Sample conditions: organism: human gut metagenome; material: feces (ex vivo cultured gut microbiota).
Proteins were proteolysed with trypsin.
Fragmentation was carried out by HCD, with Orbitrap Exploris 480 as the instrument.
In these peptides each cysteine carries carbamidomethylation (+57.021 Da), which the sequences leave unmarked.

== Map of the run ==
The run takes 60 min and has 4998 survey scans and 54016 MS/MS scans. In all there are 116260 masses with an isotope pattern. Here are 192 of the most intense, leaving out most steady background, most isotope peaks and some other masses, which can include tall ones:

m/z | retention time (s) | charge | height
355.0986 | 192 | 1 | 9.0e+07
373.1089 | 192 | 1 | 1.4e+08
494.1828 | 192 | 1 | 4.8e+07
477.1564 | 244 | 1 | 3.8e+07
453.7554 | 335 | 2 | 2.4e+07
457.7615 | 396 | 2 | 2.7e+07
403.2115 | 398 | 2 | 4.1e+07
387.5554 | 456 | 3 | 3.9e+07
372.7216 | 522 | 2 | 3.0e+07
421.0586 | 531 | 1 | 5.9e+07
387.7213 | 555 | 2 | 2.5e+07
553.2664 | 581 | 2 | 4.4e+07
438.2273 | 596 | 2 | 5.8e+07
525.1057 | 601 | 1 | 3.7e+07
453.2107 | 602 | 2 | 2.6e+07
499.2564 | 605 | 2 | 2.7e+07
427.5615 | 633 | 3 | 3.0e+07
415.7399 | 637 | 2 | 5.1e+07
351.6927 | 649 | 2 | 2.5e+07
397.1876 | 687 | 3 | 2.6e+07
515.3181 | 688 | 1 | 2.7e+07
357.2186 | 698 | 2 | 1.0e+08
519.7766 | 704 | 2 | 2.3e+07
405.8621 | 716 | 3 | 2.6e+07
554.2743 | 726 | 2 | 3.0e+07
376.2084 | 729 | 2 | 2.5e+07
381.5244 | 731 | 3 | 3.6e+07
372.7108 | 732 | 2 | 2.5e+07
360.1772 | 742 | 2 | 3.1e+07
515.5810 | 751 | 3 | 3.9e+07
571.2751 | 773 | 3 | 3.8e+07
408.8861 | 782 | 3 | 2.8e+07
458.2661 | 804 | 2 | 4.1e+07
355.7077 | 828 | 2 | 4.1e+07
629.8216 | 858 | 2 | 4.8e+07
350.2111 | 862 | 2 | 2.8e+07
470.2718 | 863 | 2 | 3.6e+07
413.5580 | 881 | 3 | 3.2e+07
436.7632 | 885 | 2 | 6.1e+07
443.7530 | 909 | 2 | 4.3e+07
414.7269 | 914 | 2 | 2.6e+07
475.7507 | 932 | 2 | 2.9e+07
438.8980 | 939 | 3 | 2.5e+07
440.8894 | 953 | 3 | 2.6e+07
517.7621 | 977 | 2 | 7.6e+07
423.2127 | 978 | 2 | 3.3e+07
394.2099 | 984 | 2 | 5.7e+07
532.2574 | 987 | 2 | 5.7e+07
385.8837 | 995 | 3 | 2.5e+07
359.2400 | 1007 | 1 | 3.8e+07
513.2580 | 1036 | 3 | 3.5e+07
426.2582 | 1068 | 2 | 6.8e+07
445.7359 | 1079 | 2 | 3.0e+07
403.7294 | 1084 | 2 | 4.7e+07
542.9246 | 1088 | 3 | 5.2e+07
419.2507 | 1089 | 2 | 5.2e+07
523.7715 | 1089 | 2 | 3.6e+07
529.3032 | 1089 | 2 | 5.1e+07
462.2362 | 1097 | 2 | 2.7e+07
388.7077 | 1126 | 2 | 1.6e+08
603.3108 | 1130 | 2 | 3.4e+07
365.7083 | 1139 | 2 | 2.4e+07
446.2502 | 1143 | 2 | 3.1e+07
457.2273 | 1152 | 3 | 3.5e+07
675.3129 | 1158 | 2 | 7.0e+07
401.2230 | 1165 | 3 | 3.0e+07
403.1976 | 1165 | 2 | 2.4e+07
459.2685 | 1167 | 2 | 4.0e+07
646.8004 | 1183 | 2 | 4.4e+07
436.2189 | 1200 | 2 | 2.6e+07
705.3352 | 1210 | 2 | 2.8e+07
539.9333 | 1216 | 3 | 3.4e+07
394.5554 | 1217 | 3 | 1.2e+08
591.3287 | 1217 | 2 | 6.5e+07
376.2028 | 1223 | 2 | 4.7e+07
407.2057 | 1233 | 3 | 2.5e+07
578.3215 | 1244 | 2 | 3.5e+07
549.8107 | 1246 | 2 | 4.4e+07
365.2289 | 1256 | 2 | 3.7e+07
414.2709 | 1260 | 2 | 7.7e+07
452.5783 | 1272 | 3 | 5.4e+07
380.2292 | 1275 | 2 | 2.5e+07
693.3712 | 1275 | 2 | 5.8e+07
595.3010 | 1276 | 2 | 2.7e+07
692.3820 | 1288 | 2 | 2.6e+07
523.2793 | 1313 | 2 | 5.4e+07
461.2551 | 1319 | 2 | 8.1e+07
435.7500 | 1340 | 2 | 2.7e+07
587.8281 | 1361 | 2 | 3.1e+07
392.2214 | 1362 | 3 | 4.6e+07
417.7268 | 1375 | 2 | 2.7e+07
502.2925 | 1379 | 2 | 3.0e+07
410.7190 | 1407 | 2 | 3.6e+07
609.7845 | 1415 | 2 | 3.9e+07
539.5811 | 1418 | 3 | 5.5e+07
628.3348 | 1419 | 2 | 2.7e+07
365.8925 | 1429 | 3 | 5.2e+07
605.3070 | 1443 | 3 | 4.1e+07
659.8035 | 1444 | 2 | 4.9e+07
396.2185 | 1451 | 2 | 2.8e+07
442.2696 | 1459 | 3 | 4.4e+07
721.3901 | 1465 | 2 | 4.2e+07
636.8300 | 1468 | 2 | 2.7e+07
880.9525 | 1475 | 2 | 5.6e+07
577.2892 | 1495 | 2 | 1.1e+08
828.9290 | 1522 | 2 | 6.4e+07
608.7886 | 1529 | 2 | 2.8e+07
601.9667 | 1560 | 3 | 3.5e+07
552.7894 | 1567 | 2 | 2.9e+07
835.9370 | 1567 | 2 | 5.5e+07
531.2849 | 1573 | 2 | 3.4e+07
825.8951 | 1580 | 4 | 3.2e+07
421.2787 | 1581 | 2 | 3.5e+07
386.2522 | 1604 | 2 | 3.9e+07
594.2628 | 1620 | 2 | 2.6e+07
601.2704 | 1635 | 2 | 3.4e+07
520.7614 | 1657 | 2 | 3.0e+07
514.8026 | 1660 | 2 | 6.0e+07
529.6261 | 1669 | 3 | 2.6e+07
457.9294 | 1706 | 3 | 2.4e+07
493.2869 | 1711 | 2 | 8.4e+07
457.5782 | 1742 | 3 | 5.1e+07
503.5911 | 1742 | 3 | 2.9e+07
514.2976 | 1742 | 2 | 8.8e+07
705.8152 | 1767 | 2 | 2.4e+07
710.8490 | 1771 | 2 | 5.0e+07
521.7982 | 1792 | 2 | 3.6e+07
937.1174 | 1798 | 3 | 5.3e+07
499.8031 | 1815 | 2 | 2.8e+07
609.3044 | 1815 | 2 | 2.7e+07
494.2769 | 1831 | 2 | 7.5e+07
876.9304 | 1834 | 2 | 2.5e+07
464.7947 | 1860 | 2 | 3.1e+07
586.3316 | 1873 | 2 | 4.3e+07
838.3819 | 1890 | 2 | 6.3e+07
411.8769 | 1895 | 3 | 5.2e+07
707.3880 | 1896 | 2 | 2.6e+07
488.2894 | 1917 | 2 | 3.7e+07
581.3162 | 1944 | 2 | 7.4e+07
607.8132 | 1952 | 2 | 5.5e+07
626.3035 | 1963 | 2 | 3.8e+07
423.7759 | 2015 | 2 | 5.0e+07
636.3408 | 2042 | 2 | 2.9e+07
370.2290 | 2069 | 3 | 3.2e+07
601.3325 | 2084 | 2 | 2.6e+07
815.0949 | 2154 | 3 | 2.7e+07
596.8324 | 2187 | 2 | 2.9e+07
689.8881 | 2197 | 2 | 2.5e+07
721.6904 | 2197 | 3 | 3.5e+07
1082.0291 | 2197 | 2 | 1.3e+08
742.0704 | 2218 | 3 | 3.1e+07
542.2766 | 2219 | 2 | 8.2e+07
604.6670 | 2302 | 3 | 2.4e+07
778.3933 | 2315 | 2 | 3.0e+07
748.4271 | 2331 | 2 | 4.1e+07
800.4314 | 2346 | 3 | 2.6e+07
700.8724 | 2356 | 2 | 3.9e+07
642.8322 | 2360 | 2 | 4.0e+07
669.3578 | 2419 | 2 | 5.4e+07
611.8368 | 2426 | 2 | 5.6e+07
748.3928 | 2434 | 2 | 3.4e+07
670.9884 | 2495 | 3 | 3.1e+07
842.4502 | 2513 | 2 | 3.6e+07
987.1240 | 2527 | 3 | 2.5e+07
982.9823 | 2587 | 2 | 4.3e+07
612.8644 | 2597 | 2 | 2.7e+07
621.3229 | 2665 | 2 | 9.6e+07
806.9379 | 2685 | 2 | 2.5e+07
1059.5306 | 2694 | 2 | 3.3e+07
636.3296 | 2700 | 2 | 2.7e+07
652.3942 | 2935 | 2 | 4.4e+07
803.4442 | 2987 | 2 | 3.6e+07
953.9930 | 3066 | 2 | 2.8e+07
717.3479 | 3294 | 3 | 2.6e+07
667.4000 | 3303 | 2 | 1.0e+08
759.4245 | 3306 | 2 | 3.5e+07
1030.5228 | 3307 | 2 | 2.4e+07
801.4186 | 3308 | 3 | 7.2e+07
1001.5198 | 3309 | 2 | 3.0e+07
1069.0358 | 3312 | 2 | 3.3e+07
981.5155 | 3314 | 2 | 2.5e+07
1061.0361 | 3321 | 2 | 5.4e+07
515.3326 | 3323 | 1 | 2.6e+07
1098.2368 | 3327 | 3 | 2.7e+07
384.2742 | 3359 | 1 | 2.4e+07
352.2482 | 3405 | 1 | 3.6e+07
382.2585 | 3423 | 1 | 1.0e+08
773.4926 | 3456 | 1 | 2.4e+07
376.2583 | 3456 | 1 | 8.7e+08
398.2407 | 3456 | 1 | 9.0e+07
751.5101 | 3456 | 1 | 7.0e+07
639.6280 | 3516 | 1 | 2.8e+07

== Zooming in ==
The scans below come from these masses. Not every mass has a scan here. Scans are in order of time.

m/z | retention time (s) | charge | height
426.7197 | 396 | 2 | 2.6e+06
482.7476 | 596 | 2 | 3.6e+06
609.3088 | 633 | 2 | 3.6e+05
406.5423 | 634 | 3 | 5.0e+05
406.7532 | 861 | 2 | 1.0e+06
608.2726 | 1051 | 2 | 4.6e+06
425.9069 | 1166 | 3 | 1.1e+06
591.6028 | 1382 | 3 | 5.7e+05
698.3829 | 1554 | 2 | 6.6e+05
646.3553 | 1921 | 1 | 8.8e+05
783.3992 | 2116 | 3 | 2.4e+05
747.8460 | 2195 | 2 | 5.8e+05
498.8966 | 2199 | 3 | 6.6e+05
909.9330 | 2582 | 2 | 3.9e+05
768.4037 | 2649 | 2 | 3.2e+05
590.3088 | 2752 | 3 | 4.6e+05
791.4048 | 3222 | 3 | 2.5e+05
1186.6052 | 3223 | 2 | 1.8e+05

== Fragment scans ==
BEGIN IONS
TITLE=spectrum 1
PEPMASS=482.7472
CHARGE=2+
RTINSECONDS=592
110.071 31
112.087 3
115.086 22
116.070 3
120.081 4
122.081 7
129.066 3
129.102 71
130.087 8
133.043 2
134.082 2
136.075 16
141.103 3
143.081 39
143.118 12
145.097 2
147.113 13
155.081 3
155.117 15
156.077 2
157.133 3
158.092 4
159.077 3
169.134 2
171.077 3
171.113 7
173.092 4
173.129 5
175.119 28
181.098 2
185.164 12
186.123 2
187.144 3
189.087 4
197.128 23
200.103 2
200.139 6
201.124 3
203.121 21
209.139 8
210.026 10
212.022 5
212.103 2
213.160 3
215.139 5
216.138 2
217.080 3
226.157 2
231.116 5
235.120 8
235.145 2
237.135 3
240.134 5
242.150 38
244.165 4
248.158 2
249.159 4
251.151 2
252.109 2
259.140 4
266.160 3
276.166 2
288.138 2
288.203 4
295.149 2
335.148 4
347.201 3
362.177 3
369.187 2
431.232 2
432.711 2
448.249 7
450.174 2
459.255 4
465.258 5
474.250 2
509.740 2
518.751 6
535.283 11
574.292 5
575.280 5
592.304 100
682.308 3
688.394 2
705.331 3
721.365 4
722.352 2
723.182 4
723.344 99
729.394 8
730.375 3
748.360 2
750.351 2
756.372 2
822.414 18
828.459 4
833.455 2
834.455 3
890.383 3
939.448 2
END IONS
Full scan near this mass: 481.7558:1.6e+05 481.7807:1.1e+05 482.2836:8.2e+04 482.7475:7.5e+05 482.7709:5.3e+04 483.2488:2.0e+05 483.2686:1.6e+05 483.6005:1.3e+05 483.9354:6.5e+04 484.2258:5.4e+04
Top candidate: AAVMGSTATR - 0.99
Identified fragments: imm(R-NH3) 112.087; a2+ 115.086; b2+ 143.081; int. AV-CO 143.118; int. TA-CO 145.097; int. TA-H2O 155.081; y1-NH3+ 158.092; int. ST-H2O 171.077; int. AV 171.113; int. TA 173.092; y1+ 175.119; int. ST 189.087; int. VM-CO 203.121; int. VM 231.116; b3+ 242.150; y2-NH3+ 259.140; y2+ 276.166; int. VMG 288.138; y3+ 347.201; y7++ 362.177; y4+ 448.249; y5+ 535.283; y6-H2O+ 574.292; y6-NH3+ 575.280; y6+ 592.304; y7-H2O+ 705.331; y7+ 723.344; y8+ 822.414

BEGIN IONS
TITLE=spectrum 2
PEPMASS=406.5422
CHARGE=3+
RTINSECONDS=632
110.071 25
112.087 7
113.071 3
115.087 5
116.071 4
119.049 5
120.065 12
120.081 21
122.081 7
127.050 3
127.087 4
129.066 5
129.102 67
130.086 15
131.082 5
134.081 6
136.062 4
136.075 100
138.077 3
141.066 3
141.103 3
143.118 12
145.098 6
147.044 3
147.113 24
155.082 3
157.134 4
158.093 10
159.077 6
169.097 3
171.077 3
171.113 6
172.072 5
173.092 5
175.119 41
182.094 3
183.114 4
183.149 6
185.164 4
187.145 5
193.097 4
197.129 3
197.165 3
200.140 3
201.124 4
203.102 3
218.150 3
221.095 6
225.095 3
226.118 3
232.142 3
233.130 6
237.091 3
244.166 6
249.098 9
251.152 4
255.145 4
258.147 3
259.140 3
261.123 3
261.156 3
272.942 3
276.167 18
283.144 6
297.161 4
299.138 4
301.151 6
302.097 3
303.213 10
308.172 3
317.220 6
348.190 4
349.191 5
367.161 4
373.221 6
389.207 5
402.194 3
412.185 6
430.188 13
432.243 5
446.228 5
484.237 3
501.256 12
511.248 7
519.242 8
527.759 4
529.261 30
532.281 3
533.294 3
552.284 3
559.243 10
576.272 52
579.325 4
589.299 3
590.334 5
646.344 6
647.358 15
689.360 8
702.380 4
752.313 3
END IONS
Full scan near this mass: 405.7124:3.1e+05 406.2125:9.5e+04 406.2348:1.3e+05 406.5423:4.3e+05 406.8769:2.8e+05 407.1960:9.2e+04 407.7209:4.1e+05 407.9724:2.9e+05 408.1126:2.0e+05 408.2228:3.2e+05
Top candidate: KGDEVIGNETR - 0.99
Identified fragments: imm(R-NH3) 112.087; y1-NH3+ 158.093; b2-NH3+ 169.097; y1+ 175.119; y2-NH3+ 259.140; y2+ 276.167; b3-H2O+ 283.144; b3+ 301.151; int. GDE 302.097; b4-H2O+ 412.185; b4+ 430.188; b5-H2O+ 511.248; b5+ 529.261; y5-NH3+ 559.243; y5+ 576.272; y6+ 689.360

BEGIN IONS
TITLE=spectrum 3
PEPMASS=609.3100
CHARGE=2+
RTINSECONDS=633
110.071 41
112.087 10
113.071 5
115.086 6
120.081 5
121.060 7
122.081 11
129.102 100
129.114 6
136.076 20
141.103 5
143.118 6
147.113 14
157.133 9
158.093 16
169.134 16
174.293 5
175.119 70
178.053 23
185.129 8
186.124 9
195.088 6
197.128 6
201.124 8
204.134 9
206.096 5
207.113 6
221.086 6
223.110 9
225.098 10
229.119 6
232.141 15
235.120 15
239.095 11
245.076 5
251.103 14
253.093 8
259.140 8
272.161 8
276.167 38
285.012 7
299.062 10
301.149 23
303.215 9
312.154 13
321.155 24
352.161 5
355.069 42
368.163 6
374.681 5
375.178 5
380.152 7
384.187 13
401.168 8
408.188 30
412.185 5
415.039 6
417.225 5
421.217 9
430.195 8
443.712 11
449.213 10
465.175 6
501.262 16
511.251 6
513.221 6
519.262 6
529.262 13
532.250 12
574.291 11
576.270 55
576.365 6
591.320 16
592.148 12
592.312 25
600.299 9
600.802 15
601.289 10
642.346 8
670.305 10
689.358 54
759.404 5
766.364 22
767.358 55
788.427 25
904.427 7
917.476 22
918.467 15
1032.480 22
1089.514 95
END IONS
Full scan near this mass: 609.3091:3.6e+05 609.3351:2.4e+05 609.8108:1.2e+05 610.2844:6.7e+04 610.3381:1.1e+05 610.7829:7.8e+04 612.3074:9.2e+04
Same neutral mass as scan 2, at another charge and at about the same time. The peaks in common include scan 2's b3+, b4+, b5+, y1+, y2+, y5+ and y6+.
Top candidate: KGDEVIGNETR - 0.99
Identified fragments: imm(R-NH3) 112.087; imm(R) 129.114; y1-NH3+ 158.093; y1+ 175.119; b2+ 186.124; y2-NH3+ 259.140; y2+ 276.167; b3+ 301.149; int. GDEV 401.168; b4-H2O+ 412.185; b4+ 430.195; b5-H2O+ 511.251; y4+ 519.262; b5+ 529.262; y5+ 576.270; precursor-H2O++ 600.299; precursor-NH3++ 600.802; b6+ 642.346; y6+ 689.358; y7+ 788.427; y8+ 917.476; y9+ 1032.480; y10+ 1089.514

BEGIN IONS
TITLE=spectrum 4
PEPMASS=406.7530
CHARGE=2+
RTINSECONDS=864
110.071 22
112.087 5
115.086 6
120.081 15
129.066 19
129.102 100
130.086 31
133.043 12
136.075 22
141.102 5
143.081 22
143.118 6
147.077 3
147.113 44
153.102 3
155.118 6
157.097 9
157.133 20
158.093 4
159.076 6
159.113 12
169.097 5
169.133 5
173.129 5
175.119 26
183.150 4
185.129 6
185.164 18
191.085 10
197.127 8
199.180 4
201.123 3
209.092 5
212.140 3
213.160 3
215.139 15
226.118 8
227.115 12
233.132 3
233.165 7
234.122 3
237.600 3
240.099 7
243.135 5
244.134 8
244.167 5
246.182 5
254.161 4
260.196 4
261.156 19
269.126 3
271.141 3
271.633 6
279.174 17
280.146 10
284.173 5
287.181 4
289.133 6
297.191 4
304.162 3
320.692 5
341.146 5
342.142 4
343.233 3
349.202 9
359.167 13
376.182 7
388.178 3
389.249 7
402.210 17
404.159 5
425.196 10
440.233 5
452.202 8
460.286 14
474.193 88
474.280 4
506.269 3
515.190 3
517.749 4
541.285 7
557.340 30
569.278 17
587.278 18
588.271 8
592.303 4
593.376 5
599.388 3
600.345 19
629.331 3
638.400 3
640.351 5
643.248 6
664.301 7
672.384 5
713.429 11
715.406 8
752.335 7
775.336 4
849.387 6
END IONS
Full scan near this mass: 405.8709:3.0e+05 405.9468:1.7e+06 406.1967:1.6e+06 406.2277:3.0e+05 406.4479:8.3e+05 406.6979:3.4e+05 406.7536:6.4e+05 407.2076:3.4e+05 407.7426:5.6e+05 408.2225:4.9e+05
Top candidate: none found

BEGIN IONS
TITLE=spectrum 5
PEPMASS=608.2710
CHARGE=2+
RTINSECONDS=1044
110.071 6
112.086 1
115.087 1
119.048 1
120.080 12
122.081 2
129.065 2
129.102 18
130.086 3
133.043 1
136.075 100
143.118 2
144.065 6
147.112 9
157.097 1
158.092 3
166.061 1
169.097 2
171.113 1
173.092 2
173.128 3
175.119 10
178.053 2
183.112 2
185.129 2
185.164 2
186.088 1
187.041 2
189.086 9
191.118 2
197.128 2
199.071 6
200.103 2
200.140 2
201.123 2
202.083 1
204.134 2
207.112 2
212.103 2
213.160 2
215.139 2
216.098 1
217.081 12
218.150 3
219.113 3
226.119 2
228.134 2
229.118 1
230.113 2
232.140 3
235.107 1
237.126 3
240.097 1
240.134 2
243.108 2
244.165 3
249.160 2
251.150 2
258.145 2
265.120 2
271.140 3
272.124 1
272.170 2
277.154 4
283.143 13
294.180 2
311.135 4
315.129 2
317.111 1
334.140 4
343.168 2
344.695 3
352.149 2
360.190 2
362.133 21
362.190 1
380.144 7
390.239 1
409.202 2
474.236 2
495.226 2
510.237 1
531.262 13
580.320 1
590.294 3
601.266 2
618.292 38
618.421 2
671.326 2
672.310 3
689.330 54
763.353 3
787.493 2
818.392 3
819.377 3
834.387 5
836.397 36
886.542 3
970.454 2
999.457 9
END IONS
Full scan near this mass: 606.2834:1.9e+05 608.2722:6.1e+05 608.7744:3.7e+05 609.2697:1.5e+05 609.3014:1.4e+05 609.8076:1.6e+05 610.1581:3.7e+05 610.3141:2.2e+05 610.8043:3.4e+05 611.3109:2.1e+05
Top candidate: DTYFASGNQGR - 0.99
Identified fragments: imm(R-NH3) 112.086; imm(F) 120.080; imm(Y) 136.075; y1-NH3+ 158.092; y1+ 175.119; int. QG 186.088; a2+ 189.086; int. FA-CO 191.118; b2-H2O+ 199.071; int. ASG 216.098; b2+ 217.081; int. FA 219.113; y2+ 232.140; int. NQ 243.108; int. YF-CO 283.143; int. YF 311.135; y3-NH3+ 343.168; a3+ 352.149; b3-H2O+ 362.133; b3+ 380.144; y4+ 474.236; y5+ 531.262; y6-NH3+ 601.266; y6+ 618.292; y7-H2O+ 671.326; y7-NH3+ 672.310; y7+ 689.330; y8-H2O+ 818.392; y8-NH3+ 819.377; y8+ 836.397; y9+ 999.457

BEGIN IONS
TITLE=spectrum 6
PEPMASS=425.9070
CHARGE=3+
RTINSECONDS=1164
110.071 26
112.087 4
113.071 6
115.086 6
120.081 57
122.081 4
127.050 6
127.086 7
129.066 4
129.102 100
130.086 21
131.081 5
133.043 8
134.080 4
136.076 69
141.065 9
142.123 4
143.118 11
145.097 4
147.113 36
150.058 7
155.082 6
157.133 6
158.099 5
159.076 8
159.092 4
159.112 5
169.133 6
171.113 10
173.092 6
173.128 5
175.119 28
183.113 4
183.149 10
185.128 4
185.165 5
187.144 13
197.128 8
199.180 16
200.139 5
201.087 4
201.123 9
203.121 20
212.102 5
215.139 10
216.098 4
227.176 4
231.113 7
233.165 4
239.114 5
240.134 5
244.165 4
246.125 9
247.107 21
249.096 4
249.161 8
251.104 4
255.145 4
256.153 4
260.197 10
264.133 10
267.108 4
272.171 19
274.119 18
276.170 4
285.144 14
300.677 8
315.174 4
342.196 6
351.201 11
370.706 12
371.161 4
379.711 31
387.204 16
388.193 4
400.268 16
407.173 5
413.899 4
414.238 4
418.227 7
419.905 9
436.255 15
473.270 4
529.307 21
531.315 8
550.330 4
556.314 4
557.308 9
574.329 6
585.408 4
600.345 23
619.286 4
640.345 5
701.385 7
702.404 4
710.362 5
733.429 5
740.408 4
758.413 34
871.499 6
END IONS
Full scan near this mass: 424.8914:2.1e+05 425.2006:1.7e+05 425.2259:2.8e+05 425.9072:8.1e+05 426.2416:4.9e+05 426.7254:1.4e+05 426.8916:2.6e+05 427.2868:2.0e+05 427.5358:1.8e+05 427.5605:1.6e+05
Top candidate: QYIIGTAEKPR - 0.99
Identified fragments: imm(R-NH3) 112.087; imm(Y) 136.076; y1+ 175.119; y2-NH3+ 255.145; y4-H2O++ 256.153; a2+ 264.133; y2+ 272.171; b2-H2O+ 274.119; y5++ 300.677; y6-H2O++ 342.196; y6++ 351.201; y7-H2O++ 370.706; y7++ 379.711; b3-H2O+ 387.204; b3-NH3+ 388.193; y3+ 400.268; precursor-H2O+++ 419.905; y8++ 436.255; y4+ 529.307; b5-H2O+ 557.308; y10++ 574.329; y5+ 600.345; y6+ 701.385; y7-H2O+ 740.408; y7+ 758.413; y8+ 871.499

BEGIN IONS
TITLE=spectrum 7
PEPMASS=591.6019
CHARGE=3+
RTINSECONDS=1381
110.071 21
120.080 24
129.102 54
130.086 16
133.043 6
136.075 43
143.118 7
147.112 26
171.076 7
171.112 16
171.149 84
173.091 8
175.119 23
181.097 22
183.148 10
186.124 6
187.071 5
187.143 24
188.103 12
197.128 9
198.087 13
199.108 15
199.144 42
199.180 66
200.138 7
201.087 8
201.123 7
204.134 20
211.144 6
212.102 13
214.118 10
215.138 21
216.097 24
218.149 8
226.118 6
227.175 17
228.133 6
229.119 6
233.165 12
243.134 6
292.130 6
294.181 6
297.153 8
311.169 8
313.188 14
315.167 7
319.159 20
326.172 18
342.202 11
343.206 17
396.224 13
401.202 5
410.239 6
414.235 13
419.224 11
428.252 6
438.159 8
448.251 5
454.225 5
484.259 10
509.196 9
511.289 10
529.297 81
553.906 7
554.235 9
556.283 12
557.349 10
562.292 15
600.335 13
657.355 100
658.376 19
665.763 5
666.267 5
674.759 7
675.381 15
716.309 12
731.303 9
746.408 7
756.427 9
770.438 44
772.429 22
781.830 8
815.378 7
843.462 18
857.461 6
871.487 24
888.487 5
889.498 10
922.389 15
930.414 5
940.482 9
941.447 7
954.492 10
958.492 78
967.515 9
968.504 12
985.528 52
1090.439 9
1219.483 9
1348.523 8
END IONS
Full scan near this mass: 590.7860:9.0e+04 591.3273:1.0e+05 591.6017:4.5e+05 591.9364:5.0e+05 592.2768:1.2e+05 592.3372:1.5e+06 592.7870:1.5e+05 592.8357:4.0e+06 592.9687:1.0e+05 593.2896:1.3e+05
Top candidate: IPTLEECDVCHGSGAK - 0.90
Identified fragments: imm(H) 110.071; y1-H2O+ 129.102; y1-NH3+ 130.086; imm(C(cam)) 133.043; y1+ 147.112; y4-NH3++ 173.091; a2+ 183.148; y2-H2O+ 200.138; y2-NH3+ 201.123; b2+ 211.144; y2+ 218.149; b3-H2O+ 294.181; y5+ 419.224; y15+++ 553.906; y6+ 556.283; y12-H2O++ 665.763; y12-H2O++ isotope 666.267; y12++ 674.759; y7+ 716.309; y13++ 731.303; y14++ 781.830; y8+ 815.378; y9+ 930.414; y10+ 1090.439; y11+ 1219.483; y12+ 1348.523
Probably co-isolated: VVNTLGAPIDGK, 2+, precursor 592.34. Ions: b2+ 199.144; y2+ 204.134; b3+ 313.188; y3+ 319.159; b4+ 414.235; y5+ 529.297; y6+ 600.335; y7+ 657.355; y8+ 770.438; y9+ 871.487; y10+ 985.528

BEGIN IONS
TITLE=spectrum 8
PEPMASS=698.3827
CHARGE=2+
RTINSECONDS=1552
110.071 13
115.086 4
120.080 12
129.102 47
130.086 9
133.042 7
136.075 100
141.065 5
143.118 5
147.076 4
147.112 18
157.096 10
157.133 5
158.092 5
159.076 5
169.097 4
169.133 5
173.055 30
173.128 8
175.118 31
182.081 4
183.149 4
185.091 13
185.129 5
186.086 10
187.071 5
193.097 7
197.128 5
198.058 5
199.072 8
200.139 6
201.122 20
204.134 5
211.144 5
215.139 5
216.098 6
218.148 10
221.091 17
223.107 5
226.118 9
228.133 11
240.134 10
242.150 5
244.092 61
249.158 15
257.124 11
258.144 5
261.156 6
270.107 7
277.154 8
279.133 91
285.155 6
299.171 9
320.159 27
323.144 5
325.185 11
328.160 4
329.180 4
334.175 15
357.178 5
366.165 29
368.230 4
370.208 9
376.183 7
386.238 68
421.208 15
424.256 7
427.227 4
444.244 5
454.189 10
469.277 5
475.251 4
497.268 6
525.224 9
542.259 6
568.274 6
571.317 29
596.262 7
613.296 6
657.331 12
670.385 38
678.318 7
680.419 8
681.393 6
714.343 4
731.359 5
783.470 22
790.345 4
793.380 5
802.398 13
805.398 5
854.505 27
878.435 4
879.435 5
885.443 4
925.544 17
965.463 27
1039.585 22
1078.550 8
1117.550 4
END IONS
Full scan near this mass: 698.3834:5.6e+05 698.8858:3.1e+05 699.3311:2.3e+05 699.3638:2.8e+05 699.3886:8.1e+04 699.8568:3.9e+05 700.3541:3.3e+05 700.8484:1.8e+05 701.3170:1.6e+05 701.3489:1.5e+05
Top candidate: N(deam)GALNAAIVGQPAAK - 0.95
Identified fragments: y1-H2O+ 129.102; y1-NH3+ 130.086; y1+ 147.112; b2+ 173.055; y2-H2O+ 200.139; y2-NH3+ 201.122; a3+ 216.098; y2+ 218.148; int. PAA 240.134; int. GAL 242.150; b3+ 244.092; int. NAA 257.124; int. VGQ 285.155; int. ALN 299.171; a4+ 329.180; b4+ 357.178; y4-H2O+ 368.230; int. ALNA 370.208; y4+ 386.238; b5-NH3+ 454.189; y5-NH3+ 497.268; b6-NH3+ 525.224; b6+ 542.259; y6+ 571.317; b7-NH3+ 596.262; b7+ 613.296; y7+ 670.385; y8+ 783.470; y9+ 854.505; y10+ 925.544; y11+ 1039.585

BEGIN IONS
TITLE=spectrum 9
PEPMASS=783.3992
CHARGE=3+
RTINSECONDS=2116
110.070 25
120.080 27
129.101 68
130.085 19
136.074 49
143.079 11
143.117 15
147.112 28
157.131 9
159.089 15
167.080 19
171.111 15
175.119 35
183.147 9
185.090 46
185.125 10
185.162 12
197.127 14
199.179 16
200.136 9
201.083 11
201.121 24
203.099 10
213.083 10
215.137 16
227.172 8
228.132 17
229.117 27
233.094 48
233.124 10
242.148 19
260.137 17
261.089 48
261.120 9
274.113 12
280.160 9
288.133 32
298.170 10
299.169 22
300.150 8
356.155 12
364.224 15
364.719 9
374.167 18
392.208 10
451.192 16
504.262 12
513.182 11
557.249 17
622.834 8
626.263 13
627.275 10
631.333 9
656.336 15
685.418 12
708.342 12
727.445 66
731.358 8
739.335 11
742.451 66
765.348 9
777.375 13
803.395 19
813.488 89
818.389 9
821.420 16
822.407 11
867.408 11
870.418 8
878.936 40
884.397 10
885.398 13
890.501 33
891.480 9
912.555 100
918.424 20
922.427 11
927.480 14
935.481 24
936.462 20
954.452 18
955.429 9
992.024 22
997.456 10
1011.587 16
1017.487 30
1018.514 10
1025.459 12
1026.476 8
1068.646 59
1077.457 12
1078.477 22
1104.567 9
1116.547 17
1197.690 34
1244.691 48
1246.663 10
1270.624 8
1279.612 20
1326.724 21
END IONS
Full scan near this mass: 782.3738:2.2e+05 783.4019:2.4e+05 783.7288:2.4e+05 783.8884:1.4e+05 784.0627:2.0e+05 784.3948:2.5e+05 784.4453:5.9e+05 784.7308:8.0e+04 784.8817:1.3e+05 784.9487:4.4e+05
Top candidate: unidentified

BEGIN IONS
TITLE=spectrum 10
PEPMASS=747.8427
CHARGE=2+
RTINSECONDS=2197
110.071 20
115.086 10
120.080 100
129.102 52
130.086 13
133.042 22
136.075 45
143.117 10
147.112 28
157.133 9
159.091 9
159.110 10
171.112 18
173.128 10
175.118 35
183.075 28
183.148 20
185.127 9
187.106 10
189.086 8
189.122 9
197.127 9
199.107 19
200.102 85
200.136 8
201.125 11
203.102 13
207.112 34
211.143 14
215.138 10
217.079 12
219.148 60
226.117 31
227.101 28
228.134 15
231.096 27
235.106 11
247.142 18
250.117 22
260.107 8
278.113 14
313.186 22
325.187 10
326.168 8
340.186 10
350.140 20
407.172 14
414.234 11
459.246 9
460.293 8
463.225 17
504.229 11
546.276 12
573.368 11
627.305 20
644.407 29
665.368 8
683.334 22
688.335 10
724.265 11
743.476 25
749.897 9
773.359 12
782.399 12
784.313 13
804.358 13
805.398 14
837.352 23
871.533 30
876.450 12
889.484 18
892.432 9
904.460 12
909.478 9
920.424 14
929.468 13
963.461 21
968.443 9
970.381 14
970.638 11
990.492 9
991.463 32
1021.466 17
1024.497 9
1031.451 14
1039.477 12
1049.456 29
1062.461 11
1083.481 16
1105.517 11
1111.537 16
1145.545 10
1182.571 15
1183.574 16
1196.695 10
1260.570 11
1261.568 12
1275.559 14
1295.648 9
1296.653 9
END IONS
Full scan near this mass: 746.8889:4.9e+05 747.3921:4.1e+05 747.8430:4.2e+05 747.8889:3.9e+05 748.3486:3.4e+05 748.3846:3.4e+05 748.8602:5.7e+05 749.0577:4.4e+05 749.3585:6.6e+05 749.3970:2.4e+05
Top candidate: SFDSEFVHNAWR - 0.90
Identified fragments: imm(H) 110.071; imm(F) 120.080; imm(W) 159.091; y1+ 175.118; a2+ 207.112; b2+ 235.106; y4+ 546.276; y5+ 683.334; y6+ 782.399; y7+ 929.468; y9+ 1145.545; y10+ 1260.570; y10+ isotope 1261.568

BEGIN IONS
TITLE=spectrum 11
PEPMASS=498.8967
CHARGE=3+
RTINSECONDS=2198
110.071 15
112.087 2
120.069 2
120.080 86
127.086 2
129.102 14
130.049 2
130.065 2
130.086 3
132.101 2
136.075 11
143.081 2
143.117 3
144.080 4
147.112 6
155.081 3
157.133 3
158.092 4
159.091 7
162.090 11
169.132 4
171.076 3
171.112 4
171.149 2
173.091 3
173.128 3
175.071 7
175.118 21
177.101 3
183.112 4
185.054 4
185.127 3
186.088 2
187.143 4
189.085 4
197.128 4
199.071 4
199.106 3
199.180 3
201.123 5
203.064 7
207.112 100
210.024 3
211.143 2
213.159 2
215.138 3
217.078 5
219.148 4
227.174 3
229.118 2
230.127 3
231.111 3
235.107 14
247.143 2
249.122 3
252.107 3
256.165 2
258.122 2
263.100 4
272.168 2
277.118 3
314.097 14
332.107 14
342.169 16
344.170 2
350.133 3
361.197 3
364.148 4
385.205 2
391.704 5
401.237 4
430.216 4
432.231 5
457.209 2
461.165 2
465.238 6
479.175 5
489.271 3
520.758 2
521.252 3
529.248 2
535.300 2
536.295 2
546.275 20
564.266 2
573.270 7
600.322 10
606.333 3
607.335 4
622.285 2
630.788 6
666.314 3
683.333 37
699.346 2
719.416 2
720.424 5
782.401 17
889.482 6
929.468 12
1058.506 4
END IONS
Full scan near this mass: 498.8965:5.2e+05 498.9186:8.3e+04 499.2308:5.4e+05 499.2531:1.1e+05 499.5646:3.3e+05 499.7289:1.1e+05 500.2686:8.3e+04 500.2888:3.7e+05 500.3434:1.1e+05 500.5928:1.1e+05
The same neutral mass as scan 10, at another charge and at about the same time. The peaks in common include scan 10's b2+, y1+, y4+, y5+, y6+ and y7+.
Top candidate: SFDSEFVHNAWR - 0.99
Identified fragments: imm(H) 110.071; imm(R-NH3) 112.087; imm(F) 120.080; y1-NH3+ 158.092; imm(W) 159.091; int. DS-CO 175.071; y1+ 175.118; int. DS-H2O 185.054; int. NA 186.088; int. DS 203.064; a2+ 207.112; int. FV-CO 219.148; int. AW-CO 230.127; b2+ 235.107; int. FV 247.143; int. EF-CO 249.122; int. HN 252.107; int. AW 258.122; int. FD 263.100; int. EF 277.118; int. DSE-H2O 314.097; int. DSE 332.107; y5++ 342.169; y2-NH3+ 344.170; b3+ 350.133; y2+ 361.197; int. SEF 364.148; y6++ 391.704; y3+ 432.231; y7++ 465.238; int. FDSE 479.175; y8-H2O++ 520.758; y4-NH3+ 529.248; y4+ 546.275; y9-H2O++ 564.266; y9++ 573.270; y10++ 630.788; y5+ 683.333; y6+ 782.401; y7+ 929.468; y8+ 1058.506

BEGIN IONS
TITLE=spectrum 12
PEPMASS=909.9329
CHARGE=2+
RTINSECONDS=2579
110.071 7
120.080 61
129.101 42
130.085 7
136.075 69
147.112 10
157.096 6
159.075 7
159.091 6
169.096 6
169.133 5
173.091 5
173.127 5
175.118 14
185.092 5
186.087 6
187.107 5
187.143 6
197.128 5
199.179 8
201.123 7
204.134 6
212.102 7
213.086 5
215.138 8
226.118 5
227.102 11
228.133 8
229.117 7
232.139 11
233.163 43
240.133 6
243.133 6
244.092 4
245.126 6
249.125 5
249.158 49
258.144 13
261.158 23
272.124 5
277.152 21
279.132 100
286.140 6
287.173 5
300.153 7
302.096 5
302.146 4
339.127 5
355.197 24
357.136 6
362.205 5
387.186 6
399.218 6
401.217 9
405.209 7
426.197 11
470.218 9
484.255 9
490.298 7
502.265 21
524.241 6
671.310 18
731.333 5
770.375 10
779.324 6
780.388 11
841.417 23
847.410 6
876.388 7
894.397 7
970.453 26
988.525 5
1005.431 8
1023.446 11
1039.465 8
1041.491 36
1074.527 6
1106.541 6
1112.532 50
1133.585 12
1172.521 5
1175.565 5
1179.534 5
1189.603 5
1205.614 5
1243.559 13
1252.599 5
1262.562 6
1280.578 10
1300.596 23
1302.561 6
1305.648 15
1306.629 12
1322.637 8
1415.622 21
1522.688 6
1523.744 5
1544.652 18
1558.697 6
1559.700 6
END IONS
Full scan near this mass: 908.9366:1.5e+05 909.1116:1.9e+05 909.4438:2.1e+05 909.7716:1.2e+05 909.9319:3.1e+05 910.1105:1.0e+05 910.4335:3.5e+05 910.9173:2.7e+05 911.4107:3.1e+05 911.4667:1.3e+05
Top candidate: FLTGVEYNDPEKFPY - 0.60
Identified fragments: imm(F) 120.080; imm(Y) 136.075; a2+ 233.163; int. TGV-H2O 240.133; int. TGV 258.144; b2+ 261.158; y2+ 279.132; int. GVE 286.140; int. PEK 355.197; b3+ 362.205; int. TGVE 387.186; b4-H2O+ 401.217; int. EKF 405.209; y3+ 426.197; int. DPEK 470.218; int. PEKF 502.265; y6+ 780.388; b9+ 1039.465; y9+ 1172.521; y13+ 1558.697; y13+ isotope 1559.700

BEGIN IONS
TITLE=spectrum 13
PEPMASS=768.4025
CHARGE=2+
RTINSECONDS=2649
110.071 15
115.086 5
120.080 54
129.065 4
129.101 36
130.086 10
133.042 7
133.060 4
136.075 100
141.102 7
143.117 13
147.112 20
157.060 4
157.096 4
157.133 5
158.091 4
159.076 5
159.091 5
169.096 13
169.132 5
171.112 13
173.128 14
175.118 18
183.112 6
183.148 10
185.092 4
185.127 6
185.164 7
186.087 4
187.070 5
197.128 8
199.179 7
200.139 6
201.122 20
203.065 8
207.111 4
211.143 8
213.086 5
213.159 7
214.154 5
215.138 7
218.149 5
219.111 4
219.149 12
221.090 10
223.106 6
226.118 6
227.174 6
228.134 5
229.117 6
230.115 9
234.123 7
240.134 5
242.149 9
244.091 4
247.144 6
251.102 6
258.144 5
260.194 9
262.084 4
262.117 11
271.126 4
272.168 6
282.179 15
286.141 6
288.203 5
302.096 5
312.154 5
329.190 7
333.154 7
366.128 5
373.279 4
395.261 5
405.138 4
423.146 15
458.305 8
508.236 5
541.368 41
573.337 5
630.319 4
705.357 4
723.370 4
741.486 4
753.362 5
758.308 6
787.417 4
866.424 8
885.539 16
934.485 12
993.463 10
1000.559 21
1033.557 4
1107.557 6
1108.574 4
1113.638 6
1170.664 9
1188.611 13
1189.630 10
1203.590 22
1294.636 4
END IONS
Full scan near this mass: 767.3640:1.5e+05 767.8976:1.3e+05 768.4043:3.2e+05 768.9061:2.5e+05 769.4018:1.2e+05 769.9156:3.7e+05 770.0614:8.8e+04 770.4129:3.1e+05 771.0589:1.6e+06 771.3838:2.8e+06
Top candidate: SDYGLDGSSIPALLK - 0.99
Identified fragments: y1-H2O+ 129.101; y1-NH3+ 130.086; imm(Y) 136.075; y1+ 147.112; b2+ 203.065; y2+ 260.194; int. IPA 282.179; b3+ 366.128; y3+ 373.279; int. IPAL 395.261; b4-H2O+ 405.138; b4+ 423.146; y5+ 541.368; y7+ 741.486; y9+ 885.539; y10+ 1000.559; y11+ 1113.638; y12+ 1170.664

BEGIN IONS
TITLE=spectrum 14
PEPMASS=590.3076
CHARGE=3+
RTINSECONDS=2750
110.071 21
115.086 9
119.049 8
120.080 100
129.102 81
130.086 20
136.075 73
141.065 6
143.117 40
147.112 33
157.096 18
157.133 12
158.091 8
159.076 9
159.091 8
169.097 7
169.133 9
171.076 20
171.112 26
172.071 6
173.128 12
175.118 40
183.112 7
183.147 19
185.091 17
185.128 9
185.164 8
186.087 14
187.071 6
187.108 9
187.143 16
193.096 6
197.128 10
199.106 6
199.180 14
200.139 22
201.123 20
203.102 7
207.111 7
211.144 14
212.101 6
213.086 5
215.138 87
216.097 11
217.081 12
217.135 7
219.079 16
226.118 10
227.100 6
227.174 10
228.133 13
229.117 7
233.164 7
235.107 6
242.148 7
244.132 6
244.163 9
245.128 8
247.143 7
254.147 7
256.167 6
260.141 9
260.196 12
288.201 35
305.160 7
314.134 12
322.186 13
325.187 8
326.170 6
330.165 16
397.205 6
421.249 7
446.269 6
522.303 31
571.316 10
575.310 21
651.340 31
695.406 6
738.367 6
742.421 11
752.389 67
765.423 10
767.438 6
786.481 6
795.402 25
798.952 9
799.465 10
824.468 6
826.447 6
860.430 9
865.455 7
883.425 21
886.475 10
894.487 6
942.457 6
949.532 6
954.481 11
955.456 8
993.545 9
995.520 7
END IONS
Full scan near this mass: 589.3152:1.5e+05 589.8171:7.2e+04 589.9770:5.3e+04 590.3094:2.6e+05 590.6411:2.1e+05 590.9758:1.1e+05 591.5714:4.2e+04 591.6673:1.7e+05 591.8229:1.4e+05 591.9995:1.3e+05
Top candidate: MKNLLTNAMTETVFR - 0.99
Identified fragments: imm(F) 120.080; y1-NH3+ 158.091; y1+ 175.118; b2+ 260.141; y2-NH3+ 305.160; y2+ 322.186; y5++ 326.170; int. ETV 330.165; y3+ 421.249; y4+ 522.303; y5+ 651.340; y6+ 752.389; y7+ 883.425; b8+ 886.475

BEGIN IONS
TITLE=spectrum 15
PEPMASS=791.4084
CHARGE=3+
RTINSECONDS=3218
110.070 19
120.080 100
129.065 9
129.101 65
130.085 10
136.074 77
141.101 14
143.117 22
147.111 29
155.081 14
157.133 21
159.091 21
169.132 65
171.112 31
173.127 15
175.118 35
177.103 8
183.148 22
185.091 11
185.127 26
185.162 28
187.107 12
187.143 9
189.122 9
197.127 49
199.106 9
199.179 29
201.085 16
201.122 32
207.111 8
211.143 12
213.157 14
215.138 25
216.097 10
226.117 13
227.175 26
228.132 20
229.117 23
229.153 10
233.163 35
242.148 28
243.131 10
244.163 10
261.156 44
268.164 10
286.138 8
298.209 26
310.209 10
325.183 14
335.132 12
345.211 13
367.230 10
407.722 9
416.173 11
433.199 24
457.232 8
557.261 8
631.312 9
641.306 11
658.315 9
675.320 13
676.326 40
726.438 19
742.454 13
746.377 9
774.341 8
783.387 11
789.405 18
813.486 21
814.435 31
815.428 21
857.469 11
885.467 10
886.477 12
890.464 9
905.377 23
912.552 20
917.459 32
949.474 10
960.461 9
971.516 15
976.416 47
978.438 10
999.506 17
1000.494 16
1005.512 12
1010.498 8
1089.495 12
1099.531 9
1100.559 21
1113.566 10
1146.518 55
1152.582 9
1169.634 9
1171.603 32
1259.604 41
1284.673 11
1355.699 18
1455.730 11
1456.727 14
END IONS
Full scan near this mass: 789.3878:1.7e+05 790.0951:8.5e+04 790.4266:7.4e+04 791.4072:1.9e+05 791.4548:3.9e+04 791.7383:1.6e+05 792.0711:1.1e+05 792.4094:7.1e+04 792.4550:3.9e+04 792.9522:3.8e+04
Top candidate: LFAESGAIQPVLGIADDLEGDNK - 0.99
Identified fragments: imm(F) 120.080; y1-H2O+ 129.101; y1-NH3+ 130.085; y1+ 147.111; int. SGA 216.097; a2+ 233.163; int. GAI 242.148; b2+ 261.156; int. PVL 310.209; int. QPV 325.183; int. PVLG 367.230; y4-NH3+ 416.173; y4+ 433.199; b7-H2O+ 658.315; y6+ 675.320; b7+ 676.326; y15-H2O++ 783.387; b8+ 789.405; y8+ 905.377; b9+ 917.459; y9+ 976.416; y10+ 1089.495; b11+ 1113.566; y11+ 1146.518; y12+ 1259.604; y14+ 1455.730; y14+ isotope 1456.727
Probably co-isolated: LGGYAAYGPILQGLNAPINDLSR, 3+, precursor 791.76. Ions: b2+ 171.112; y1+ 175.118; b3+ 228.132; y7+ 814.435; y8+ 885.467; y9+ 999.506

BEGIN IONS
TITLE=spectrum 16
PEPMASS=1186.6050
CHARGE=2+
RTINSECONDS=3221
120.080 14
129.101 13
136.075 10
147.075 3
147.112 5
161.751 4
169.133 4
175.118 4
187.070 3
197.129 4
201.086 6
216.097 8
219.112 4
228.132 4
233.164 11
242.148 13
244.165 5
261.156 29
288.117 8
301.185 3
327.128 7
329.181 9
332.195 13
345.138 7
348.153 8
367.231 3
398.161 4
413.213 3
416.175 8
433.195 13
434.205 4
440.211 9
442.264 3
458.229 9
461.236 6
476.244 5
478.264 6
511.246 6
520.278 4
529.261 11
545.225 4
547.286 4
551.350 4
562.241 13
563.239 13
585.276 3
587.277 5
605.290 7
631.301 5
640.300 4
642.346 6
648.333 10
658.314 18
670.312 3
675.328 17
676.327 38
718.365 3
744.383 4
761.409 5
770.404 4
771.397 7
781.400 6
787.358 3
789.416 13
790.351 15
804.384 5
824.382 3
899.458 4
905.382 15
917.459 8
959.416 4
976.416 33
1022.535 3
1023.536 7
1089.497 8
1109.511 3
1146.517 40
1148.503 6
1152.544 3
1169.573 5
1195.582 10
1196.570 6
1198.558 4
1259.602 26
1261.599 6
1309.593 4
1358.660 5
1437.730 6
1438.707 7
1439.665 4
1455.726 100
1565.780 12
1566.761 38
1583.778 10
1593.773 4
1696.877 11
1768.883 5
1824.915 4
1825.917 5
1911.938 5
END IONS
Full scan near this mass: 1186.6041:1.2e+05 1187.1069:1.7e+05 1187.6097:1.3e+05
Same neutral mass as scan 15, at another charge and at about the same time. Shared peaks include scan 15's y4+, y6+, y8+, y9+, y10+, y11+, y12+ and y14+.
Top candidate: LFAESGAIQPVLGIADDLEGDNK - 0.99
Identified fragments: imm(F) 120.080; y1-H2O+ 129.101; y1+ 147.112; int. PV-CO 169.133; int. AD 187.070; int. PV 197.129; int. AE 201.086; int. SGA 216.097; int. FA 219.112; a2+ 233.164; int. IQ 242.148; b2+ 261.156; int. AES 288.117; int. SGAI 329.181; b3+ 332.195; int. AESG 345.138; int. FAE 348.153; int. PVLG 367.231; y4-NH3+ 416.175; y4+ 433.195; b4+ 461.236; y5-NH3+ 545.225; int. PVLGIA 551.350; y5+ 562.241; b6-H2O+ 587.277; b6+ 605.290; a7+ 648.333; b7-H2O+ 658.314; y6+ 675.328; b7+ 676.327; a8+ 761.409; b8-H2O+ 771.397; b8+ 789.416; y7+ 790.351; b9-H2O+ 899.458; y8+ 905.382; b9+ 917.459; y9+ 976.416; y10+ 1089.497; y11+ 1146.517; y12+ 1259.602; y13+ 1358.660; y14-H2O+ 1437.730; y14-NH3+ 1438.707; y14+ 1455.726; y15-H2O+ 1565.780; y15-NH3+ 1566.761; y15+ 1583.778; y16+ 1696.877; y18+ 1824.915; y18+ isotope 1825.917; y19+ 1911.938

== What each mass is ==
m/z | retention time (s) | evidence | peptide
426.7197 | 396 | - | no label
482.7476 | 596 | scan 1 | AAVMGSTATR
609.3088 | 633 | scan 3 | KGDEVIGNETR
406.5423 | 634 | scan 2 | KGDEVIGNETR
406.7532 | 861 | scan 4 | no label
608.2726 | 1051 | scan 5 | DTYFASGNQGR
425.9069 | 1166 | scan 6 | QYIIGTAEKPR
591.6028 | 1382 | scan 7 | IPTLEECDVCHGSGAK
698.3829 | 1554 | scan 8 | N(deam)GALNAAIVGQPAAK
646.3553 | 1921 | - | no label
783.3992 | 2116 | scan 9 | no label
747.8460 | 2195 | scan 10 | SFDSEFVHNAWR
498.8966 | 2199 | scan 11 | SFDSEFVHNAWR
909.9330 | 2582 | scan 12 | FLTGVEYNDPEKFPY (uncertain)
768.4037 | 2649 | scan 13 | SDYGLDGSSIPALLK
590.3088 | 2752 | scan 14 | MKNLLTNAMTETVFR
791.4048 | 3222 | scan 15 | LFAESGAIQPVLGIADDLEGDNK
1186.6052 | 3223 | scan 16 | LFAESGAIQPVLGIADDLEGDNK